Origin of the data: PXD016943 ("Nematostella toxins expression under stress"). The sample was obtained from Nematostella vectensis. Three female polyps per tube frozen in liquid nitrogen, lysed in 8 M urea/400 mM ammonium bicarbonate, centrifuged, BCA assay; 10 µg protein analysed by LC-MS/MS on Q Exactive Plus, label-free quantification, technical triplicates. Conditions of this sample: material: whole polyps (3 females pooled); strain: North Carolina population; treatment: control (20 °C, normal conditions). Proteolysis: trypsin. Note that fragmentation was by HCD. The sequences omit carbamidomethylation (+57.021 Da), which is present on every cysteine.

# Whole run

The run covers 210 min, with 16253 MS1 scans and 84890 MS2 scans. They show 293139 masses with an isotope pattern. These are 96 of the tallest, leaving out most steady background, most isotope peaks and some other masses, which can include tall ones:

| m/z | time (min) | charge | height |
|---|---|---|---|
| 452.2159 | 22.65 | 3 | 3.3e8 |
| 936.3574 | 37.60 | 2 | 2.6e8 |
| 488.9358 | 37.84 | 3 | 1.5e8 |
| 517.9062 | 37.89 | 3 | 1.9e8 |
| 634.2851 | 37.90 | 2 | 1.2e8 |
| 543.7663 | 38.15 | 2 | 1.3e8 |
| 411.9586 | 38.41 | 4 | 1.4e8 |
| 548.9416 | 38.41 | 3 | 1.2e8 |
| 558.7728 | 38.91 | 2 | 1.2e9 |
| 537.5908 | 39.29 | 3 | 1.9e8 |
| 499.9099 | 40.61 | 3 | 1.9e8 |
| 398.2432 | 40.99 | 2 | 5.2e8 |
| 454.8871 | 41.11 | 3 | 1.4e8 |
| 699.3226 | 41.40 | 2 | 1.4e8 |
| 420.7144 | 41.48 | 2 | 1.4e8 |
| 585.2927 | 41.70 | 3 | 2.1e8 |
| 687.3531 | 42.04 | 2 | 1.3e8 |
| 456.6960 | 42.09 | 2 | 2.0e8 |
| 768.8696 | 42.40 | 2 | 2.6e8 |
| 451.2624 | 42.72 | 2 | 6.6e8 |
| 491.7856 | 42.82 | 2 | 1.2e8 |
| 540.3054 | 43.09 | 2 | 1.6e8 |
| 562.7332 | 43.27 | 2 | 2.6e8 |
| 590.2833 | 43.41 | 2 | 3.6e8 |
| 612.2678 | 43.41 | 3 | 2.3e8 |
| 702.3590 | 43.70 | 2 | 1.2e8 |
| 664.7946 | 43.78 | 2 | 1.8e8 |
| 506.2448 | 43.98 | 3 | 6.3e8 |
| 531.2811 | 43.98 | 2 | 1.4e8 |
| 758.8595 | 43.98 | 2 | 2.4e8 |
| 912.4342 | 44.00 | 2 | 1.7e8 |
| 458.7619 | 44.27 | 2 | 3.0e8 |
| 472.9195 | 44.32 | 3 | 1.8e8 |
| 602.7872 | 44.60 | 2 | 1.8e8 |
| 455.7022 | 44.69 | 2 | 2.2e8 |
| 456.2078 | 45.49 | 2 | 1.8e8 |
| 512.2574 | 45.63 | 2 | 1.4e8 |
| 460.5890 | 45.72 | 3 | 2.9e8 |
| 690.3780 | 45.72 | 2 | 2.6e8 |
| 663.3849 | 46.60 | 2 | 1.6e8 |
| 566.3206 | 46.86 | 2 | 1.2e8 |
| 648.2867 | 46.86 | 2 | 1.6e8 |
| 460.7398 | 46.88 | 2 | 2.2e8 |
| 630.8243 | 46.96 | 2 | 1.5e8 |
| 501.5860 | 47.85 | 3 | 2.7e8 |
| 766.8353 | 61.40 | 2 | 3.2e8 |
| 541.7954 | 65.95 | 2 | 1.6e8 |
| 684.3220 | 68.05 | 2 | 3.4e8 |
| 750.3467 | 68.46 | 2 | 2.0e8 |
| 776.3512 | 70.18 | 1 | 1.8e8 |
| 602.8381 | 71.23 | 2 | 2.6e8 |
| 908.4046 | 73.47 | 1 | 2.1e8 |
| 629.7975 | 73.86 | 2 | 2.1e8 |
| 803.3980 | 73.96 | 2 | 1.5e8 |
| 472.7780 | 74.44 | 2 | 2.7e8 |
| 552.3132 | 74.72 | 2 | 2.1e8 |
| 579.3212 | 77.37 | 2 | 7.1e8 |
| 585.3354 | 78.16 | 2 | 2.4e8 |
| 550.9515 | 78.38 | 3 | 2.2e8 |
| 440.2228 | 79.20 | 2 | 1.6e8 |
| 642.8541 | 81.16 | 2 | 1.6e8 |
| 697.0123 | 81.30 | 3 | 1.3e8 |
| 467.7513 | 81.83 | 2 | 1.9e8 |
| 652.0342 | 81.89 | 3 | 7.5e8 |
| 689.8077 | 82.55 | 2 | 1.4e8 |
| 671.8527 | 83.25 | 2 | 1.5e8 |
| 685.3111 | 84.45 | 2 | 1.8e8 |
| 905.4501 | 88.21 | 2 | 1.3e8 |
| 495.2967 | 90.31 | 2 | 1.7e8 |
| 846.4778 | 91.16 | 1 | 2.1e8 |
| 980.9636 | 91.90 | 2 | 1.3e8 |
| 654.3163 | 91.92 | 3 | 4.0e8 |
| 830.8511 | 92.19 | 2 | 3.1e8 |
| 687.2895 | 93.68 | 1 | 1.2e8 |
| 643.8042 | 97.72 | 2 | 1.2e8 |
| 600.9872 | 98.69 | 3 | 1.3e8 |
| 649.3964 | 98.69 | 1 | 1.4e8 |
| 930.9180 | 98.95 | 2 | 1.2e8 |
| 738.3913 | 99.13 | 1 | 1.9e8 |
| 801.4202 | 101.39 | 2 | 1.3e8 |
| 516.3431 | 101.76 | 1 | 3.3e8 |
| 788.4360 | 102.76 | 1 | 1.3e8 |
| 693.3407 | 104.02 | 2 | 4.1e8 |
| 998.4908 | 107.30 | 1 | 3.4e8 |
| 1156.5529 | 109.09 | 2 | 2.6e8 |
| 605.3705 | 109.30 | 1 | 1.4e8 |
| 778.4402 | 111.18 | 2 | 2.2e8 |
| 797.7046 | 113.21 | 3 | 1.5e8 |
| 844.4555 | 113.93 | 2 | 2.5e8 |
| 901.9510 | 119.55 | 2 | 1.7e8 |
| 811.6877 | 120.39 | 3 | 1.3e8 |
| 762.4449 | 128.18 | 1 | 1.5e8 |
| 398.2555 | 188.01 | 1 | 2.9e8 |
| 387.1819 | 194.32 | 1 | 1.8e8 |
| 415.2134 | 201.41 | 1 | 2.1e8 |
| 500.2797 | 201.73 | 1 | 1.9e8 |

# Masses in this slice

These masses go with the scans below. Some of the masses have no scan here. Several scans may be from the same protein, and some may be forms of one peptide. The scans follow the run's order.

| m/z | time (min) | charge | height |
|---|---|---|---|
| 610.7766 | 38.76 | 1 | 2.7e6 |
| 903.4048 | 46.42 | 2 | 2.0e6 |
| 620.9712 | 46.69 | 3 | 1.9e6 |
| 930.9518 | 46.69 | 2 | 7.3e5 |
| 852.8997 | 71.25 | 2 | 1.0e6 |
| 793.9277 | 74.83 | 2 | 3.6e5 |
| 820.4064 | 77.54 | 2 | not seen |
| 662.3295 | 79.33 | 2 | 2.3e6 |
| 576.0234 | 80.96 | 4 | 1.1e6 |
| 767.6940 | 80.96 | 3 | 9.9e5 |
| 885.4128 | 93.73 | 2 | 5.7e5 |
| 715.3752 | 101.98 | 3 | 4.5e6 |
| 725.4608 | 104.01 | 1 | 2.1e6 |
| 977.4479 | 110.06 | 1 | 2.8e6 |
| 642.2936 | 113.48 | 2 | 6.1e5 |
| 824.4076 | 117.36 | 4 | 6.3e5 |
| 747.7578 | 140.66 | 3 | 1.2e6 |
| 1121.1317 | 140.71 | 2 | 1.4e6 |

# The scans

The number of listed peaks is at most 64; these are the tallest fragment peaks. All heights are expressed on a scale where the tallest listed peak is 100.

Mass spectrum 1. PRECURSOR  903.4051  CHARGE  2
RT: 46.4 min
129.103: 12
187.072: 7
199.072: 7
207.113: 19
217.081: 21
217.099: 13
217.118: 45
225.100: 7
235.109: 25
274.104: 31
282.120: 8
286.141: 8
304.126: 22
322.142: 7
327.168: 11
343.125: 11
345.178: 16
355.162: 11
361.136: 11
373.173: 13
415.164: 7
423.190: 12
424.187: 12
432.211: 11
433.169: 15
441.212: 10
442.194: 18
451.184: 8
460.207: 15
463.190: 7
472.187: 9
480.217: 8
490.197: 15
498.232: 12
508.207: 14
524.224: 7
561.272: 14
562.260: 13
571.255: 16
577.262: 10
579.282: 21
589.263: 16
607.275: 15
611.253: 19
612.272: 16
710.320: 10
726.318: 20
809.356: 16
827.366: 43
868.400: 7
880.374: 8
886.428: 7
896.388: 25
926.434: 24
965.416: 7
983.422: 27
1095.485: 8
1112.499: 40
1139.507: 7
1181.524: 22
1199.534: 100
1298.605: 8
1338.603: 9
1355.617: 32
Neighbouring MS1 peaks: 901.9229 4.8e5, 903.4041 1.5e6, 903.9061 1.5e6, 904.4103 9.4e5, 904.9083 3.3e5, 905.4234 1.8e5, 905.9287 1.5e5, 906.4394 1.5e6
Labelled peaks: 1298.605 [y11], 235.109 [b2], 322.142 [b3], 508.207 [b5], 607.275 [b6], 1112.499 [b10], 1199.534 [b11], 217.099 [b2-H2O], 304.126 [b3-H2O], 490.197 [b5-H2O], 589.263 [b6-H2O], 1095.485 [b10-NH3], 1181.524 [b11-H2O], 207.113 [a2], 579.282 [a6], 274.104 [internal-SGE], 286.141 [internal-GEV], 361.136 [internal-SSGE], 373.173 [internal-SGEV]
Proposed sequence: FSSGEVLNFMSTDTDR (moderate, 80%); else FSSEGVLNFMSTDTDR (very weak, 10%)
The peaks leave doubt about the order of one residue pair.

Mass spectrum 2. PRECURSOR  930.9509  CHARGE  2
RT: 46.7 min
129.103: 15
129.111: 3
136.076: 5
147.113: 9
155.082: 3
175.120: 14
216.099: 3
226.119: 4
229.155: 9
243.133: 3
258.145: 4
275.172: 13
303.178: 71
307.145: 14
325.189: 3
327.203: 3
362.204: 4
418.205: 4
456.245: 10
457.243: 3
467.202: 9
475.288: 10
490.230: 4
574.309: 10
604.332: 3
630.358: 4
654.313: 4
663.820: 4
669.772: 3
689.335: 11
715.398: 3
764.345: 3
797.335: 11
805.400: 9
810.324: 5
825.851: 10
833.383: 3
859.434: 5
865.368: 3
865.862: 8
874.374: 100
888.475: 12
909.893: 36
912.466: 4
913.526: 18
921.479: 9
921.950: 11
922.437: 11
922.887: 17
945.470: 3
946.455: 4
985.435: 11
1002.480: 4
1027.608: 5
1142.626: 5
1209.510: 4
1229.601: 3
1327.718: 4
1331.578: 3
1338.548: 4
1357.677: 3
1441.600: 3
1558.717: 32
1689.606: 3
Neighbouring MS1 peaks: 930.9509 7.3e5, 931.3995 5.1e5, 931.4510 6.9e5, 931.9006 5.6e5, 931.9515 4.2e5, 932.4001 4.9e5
Labelled peaks: 175.120 [y1], 303.178 [y2], 418.205 [y3], 574.309 [y4], 689.335 [y5], 1229.601 [y10], 663.820 [y11++], 859.434 [b8], 1558.717 [b14], 985.435 [y8-NH3], 921.950 [p-H2O++], 922.437 [p-NH3++], 325.189 [internal-PQV], 136.076 [immonium Y]
Proposed sequence: GYLNSPQVPTDDRDQR (strong, 95%)

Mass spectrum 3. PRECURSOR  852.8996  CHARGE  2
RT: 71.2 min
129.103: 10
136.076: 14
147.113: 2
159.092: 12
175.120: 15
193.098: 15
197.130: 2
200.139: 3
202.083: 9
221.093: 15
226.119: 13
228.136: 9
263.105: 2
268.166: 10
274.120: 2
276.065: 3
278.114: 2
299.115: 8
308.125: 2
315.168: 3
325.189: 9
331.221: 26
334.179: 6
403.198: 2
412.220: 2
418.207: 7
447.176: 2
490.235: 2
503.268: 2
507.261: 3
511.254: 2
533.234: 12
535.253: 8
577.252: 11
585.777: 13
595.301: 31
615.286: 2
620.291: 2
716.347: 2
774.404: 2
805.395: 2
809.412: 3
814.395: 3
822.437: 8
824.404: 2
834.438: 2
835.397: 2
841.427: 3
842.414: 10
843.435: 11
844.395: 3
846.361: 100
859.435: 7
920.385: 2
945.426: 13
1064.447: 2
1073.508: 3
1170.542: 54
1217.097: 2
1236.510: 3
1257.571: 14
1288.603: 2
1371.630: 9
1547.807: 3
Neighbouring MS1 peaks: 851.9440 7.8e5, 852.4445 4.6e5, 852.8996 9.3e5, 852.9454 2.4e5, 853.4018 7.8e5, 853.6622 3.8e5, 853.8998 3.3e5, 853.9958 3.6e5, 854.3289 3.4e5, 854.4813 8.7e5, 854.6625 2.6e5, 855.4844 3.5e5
Relative to scan 2, the neutral mass is about 156.10 Da lighter. The peaks in common include that scan's b8. Moved by the same mass, divided by the ion's charge: that scan's y4 to 418.207 (y3 here), y5 to 533.234 (y4 here), y11++ to 585.777 (y10++ here).
Labelled peaks: 418.207 [y3], 533.234 [y4], 846.361 [y7], 945.426 [y8], 1170.542 [y10], 585.777 [y10++], 1257.571 [y11], 1371.630 [y12], 221.093 [b2], 334.179 [b3], 535.253 [b5], 859.435 [b8], 620.291 [y11-H2O++], 615.286 [b6-NH3], 841.427 [b8-H2O], 842.414 [b8-NH3], 193.098 [a2], 507.261 [a5], 844.395 [p-NH3++], 197.130 [internal-VP], 200.139 [internal-LN-CO], 202.083 [internal-NS], 226.119 [internal-PQ], 228.136 [internal-LN], 315.168 [internal-LNS], 325.189 [internal-PQV], 412.220 [internal-LNSP], 136.076 [immonium Y]
Proposed sequence: GYLNSPQVPTDDRDQ (very strong, 99%)

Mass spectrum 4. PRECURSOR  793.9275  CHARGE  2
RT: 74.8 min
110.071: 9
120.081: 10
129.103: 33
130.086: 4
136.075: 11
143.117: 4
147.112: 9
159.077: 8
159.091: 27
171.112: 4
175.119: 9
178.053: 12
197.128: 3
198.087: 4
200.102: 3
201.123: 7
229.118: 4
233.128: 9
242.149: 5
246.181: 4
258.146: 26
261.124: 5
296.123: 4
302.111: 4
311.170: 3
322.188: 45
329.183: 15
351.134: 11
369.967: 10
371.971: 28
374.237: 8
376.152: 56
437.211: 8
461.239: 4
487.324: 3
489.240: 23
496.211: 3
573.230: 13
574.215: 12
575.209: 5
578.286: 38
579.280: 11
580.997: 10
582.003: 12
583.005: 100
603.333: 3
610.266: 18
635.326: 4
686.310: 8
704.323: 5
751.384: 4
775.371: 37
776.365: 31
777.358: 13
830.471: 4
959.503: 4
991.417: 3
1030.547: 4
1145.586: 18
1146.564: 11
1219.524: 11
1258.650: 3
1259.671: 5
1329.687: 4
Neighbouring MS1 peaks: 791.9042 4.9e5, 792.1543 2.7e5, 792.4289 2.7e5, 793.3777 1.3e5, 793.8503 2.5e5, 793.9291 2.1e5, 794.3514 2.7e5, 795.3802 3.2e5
Labelled peaks: 147.112 [y1], 246.181 [y2], 374.237 [y3], 487.324 [y4], 830.471 [y7], 959.503 [y8], 1030.547 [y9], 1145.586 [y10], 1258.650 [y11], 1329.687 [y12], 159.077 [b2], 258.146 [b3], 329.183 [b4], 129.103 [y1-H2O], 130.086 [y1-NH3], 311.170 [b4-H2O]
Proposed sequence: SAVALDAEQNTIQVK (strong, 90%)

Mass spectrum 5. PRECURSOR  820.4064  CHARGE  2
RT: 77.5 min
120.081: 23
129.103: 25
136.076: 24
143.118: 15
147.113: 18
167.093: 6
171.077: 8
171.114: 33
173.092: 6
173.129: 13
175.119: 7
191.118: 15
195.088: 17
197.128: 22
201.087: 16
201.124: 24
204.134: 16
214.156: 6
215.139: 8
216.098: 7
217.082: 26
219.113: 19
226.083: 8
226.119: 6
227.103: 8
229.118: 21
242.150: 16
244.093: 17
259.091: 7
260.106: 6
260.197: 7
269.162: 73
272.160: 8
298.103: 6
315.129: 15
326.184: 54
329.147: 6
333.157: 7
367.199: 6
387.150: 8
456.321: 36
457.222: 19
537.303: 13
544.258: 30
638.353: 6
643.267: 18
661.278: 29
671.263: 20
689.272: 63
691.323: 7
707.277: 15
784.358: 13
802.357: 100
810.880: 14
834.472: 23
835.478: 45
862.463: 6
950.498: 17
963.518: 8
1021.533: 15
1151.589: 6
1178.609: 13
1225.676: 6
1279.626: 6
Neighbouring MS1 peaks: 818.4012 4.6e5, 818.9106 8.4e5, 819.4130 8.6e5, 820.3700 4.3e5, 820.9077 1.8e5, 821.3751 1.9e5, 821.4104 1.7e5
Labelled peaks: nothing assigned
Proposed sequence: not identified

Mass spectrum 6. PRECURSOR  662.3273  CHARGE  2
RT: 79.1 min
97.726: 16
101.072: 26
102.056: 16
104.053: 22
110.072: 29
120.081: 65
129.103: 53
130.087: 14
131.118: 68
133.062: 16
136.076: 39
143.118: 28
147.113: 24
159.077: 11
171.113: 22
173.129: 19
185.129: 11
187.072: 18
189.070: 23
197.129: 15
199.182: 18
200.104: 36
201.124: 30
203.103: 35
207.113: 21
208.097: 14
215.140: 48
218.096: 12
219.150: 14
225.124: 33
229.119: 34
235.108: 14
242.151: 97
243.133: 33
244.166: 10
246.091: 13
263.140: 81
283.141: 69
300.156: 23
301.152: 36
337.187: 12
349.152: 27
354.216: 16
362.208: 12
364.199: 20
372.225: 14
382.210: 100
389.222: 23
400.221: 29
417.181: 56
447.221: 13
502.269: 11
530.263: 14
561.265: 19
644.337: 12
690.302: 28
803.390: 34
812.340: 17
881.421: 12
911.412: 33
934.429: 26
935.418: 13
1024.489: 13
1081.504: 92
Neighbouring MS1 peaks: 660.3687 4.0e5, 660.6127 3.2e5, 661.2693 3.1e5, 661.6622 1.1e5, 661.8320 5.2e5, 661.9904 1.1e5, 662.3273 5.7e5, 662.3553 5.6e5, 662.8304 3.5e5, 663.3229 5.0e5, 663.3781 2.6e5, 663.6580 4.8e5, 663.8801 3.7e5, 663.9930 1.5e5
Labelled peaks: 147.113 [y1], 447.221 [y4], 561.265 [y5], 690.302 [y6], 803.390 [y7], 934.429 [y8], 1081.504 [y9], 242.151 [b2], 389.222 [b3], 129.103 [y1-H2O], 130.087 [y1-NH3], 225.124 [b2-NH3], 101.072 [immonium Q], 102.056 [immonium E], 104.053 [immonium M], 120.081 [immonium F]
Proposed sequence: LQFMIENGNEK picked at isotope +1 (very strong, 99%)

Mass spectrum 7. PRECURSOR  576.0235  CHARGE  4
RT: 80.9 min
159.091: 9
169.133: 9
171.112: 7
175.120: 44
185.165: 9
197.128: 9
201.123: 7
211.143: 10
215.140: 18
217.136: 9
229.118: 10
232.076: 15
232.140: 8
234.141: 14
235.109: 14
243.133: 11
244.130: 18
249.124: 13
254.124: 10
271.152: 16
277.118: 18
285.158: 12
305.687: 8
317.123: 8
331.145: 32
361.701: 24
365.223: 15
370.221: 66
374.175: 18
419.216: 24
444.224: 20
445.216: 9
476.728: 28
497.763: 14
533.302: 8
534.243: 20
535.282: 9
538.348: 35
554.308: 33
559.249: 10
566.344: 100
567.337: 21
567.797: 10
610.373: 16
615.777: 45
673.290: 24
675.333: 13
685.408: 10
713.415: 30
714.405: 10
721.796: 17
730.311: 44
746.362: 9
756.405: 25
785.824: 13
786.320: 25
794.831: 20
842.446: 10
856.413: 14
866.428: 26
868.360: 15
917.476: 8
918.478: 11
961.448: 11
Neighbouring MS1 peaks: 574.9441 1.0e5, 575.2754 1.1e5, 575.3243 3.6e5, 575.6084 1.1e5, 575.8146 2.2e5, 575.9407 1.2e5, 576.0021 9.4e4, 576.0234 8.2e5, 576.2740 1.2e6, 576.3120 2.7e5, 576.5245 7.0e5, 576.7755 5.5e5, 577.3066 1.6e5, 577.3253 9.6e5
Labelled peaks: 175.120 [y1], 361.701 [y5++], 419.216 [y6++], 476.728 [y7++], 534.243 [y8++], 615.777 [y9++], 673.290 [y10++], 730.311 [y11++], 794.831 [y12++], 868.360 [y13++], 271.152 [b2], 370.221 [b3], 234.141 [b4++], 566.344 [b5], 713.415 [b6], 721.796 [y11-NH3++], 785.824 [y12-H2O++], 786.320 [y12-NH3++], 254.124 [b2-NH3], 538.348 [a5], 169.133 [internal-VP-CO], 197.128 [internal-VP], 201.123 [internal-DL-CO], 229.118 [internal-DL], 249.124 [internal-FE-CO], 277.118 [internal-FE]
Proposed sequence: NRVPVFENDYDDDLYRDR (very strong, 99%)

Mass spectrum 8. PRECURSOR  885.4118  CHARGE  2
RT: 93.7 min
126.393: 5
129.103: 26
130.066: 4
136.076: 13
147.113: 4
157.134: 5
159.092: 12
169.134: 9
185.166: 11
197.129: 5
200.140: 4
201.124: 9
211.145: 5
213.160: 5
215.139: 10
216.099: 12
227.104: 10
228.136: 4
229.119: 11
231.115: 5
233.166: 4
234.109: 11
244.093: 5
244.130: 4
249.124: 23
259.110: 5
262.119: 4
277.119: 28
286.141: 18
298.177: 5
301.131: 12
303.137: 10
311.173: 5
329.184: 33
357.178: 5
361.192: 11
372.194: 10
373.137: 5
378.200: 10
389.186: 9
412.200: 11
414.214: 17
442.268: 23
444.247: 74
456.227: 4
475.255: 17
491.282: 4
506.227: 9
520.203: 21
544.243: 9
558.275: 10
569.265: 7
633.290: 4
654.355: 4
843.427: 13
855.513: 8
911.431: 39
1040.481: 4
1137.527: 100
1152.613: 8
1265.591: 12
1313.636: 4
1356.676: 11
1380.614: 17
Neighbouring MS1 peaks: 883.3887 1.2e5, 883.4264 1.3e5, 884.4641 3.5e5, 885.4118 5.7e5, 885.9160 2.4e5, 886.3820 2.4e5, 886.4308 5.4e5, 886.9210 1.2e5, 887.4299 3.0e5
Labelled peaks: 147.113 [y1], 378.200 [y4], 491.282 [y5], 654.355 [y6], 911.431 [y8], 1040.481 [y9], 1137.527 [y10], 569.265 [y10++], 1265.591 [y12], 1380.614 [y13], 277.119 [b2], 633.290 [b6], 129.103 [y1-H2O], 259.110 [b2-H2O], 372.194 [b3-H2O], 544.243 [b5-H2O], 249.124 [a2], 244.093 [internal-DGA], 286.141 [internal-IDG], 357.178 [internal-IDGA], 136.076 [immonium Y]
Proposed sequence: EFIDGAPEPCYLSGSK (very strong, 99%)

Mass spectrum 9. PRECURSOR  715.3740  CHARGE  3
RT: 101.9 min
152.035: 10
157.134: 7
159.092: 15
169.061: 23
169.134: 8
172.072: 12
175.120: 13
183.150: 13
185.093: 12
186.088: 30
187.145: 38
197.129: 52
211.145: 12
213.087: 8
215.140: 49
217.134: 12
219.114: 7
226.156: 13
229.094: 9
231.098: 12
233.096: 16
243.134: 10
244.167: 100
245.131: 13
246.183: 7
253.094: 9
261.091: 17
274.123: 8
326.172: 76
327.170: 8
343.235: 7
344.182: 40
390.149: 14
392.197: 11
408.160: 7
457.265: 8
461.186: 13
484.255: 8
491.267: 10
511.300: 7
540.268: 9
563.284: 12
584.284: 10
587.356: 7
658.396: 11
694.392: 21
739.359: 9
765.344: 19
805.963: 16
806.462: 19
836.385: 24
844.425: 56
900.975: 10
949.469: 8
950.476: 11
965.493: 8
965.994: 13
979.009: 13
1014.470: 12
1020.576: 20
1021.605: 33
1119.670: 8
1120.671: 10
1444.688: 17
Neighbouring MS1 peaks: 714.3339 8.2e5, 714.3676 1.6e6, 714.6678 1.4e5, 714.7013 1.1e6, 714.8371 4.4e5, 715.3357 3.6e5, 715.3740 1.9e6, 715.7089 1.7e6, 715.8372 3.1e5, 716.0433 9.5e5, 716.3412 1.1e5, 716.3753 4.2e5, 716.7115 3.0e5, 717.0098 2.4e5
Labelled peaks: nothing assigned
Proposed sequence: unknown

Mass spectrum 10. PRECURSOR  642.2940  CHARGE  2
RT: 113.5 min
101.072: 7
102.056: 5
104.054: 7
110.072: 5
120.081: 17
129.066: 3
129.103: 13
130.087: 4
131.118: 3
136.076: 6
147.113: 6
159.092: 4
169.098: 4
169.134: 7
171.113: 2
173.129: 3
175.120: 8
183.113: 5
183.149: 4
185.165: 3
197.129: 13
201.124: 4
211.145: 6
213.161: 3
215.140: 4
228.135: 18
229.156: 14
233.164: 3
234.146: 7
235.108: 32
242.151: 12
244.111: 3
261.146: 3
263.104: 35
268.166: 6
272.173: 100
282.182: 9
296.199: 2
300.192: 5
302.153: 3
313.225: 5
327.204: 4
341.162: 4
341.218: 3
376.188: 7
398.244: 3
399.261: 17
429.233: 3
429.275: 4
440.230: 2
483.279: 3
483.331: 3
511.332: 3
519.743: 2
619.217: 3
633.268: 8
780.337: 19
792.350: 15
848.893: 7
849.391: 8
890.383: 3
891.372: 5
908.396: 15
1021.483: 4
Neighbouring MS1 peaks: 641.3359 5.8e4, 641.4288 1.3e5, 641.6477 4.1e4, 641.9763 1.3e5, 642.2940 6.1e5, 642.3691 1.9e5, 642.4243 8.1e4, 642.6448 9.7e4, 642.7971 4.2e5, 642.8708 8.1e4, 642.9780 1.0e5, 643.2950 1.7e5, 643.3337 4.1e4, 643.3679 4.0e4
Labelled peaks: 175.120 [y1], 272.173 [y2], 633.268 [y5], 780.337 [y6], 908.396 [y7], 1021.483 [y8], 263.104 [b2], 376.188 [b3], 890.383 [y7-H2O], 891.372 [y7-NH3], 235.108 [a2], 242.151 [internal-IQ], 101.072 [immonium Q], 104.054 [immonium M], 120.081 [immonium F]
Proposed sequence: DFIQFMDDPR (very strong, 99%)

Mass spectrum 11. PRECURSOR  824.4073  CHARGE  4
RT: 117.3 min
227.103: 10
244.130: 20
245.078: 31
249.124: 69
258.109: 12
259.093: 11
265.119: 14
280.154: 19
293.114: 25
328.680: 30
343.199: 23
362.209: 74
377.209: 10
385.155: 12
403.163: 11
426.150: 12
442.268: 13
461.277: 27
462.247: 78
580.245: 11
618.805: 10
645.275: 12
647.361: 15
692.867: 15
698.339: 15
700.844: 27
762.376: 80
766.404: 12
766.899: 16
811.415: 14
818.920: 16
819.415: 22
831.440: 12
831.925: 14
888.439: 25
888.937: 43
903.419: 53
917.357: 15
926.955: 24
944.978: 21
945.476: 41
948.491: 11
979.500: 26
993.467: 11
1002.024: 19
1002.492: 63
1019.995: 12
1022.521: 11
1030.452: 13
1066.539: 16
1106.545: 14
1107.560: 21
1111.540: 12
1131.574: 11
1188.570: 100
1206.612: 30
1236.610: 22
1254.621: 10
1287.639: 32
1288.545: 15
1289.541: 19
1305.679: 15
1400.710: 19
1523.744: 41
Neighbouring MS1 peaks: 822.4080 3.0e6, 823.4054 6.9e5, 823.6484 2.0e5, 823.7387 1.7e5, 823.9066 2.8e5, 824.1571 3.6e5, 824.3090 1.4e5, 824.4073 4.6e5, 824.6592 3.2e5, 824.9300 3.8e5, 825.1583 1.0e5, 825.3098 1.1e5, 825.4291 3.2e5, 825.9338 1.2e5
Labelled peaks: 698.339 [y6], 811.415 [y7], 948.491 [y8], 1111.540 [y9], 1523.744 [y13], 762.376 [y13++], 818.920 [y14++], 926.955 [y16++], 1019.995 [y17++], 227.103 [b2], 1254.621 [b11], 462.247 [b4-H2O], 280.154 [b5-H2O++], 328.680 [b6-H2O++], 377.209 [b7-H2O++], 979.500 [b9-H2O], 1107.560 [b10-H2O], 1236.610 [b11-H2O], 618.805 [b11-H2O++], 385.155 [internal-EWS-H2O], 403.163 [internal-EWS], 819.415 [y14++ M+1]
Proposed sequence: EPPRPPPPEQEWSEIPSEVYHLSDTTFK picked at isotope +2 (strong, 90%)

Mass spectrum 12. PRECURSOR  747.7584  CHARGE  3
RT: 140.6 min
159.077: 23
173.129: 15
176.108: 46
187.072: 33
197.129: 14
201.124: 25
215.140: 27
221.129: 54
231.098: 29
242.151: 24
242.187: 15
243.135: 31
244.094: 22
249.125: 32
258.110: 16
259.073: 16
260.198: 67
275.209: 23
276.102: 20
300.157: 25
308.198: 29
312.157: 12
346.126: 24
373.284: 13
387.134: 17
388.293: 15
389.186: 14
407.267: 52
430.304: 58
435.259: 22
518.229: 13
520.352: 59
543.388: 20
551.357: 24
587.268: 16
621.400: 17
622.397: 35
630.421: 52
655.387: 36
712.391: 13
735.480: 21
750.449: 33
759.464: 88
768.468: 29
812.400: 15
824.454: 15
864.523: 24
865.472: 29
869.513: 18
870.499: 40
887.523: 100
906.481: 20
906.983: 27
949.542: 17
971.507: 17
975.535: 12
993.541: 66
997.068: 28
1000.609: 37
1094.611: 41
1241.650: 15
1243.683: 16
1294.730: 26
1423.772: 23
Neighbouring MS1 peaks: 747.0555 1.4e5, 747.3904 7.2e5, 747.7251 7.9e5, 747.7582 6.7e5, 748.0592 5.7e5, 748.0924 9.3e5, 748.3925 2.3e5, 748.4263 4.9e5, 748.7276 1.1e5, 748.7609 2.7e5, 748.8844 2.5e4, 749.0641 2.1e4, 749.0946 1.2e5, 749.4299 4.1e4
Labelled peaks: 260.198 [y2], 373.284 [y3], 430.304 [y4], 543.388 [y5], 630.421 [y6], 759.464 [y7], 887.523 [y8], 1000.609 [y9], 1243.683 [y11], 997.068 [y18++], 249.125 [b2], 655.387 [b6], 768.468 [b7], 869.513 [b8], 1241.650 [b11], 242.187 [y2-H2O], 870.499 [y8-NH3], 435.259 [y8-H2O++], 221.129 [a2], 173.129 [internal-SI-CO], 197.129 [internal-IT-H2O], 201.124 [internal-SI], 215.140 [internal-IT], 231.098 [internal-TE], 242.151 [internal-QL], 244.094 [internal-DQ], 258.110 [internal-QE], 308.198 [internal-PPL], 346.126 [internal-TED], 407.267 [internal-PPLV], 520.352 [internal-PPLVI], 621.400 [internal-PPLVIT]
Proposed sequence: FTPPLVITEDQLQESIGIIK (very strong, 99%)

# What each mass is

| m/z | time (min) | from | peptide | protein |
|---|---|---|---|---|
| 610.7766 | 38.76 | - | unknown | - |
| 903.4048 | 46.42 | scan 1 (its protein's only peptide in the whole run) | FSSGEVLNFMSTDTDR (uncertain) | ABC-type xenobiotic transporter (A7RP39), if the peptide is right (rests on one peptide) |
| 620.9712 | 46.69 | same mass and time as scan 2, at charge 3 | GYLNSPQVPTDDRDQR | Uncharacterized protein (A7S3P6) |
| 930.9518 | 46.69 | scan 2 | GYLNSPQVPTDDRDQR | Uncharacterized protein (A7S3P6) |
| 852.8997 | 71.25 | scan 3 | GYLNSPQVPTDDRDQ | Uncharacterized protein (A7S3P6) |
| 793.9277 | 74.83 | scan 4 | SAVALDAEQNTIQVK | Transcription elongation factor SPT5 (A7SKK6) |
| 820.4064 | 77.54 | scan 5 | unknown | - |
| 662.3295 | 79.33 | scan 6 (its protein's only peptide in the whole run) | LQFMIENGNEK picked at isotope +1 | Uncharacterized protein (A7RKJ9) (rests on one peptide) |
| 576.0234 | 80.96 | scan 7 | NRVPVFENDYDDDLYRDR | Uncharacterized protein (A7S3P6) |
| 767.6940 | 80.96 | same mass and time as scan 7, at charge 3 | NRVPVFENDYDDDLYRDR | Uncharacterized protein (A7S3P6) |
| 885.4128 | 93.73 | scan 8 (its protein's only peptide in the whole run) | EFIDGAPEPCYLSGSK | Uncharacterized protein (A7RKJ9) (rests on one peptide) |
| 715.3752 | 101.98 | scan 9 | unknown | - |
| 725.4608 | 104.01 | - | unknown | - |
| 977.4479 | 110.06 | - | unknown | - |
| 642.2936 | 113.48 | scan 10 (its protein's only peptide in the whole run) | DFIQFMDDPR | Thioredoxin domain-containing protein (A7S4E6) (rests on one peptide) |
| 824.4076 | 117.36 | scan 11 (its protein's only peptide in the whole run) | EPPRPPPPEQEWSEIPSEVYHLSDTTFK picked at isotope +2 | Thioredoxin domain-containing protein (A7S4E6) (rests on one peptide) |
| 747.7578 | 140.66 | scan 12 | FTPPLVITEDQLQESIGIIK | Ornithine aminotransferase (A7RIC3) |
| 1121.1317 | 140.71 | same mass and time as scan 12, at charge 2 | FTPPLVITEDQLQESIGIIK | Ornithine aminotransferase (A7RIC3) |

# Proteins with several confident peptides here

- Scans 2, 3 and 7: 3 peptides of Uncharacterized protein (NEMVEDRAFT_v1g242643, A7S3P6). These scans cover residues 111-128 and 136-151 of its 155 residues.
- Scans 6 and 8: 2 peptides of Uncharacterized protein (NEMVEDRAFT_v1g85128, A7RKJ9). These scans cover residues 70-80 and 117-132 of its 367 residues.
- Scans 10 and 11: 2 peptides of Thioredoxin domain-containing protein (NEMVEDRAFT_v1g104241, A7S4E6). These scans cover residues 348-375 and 461-470 of its 473 residues.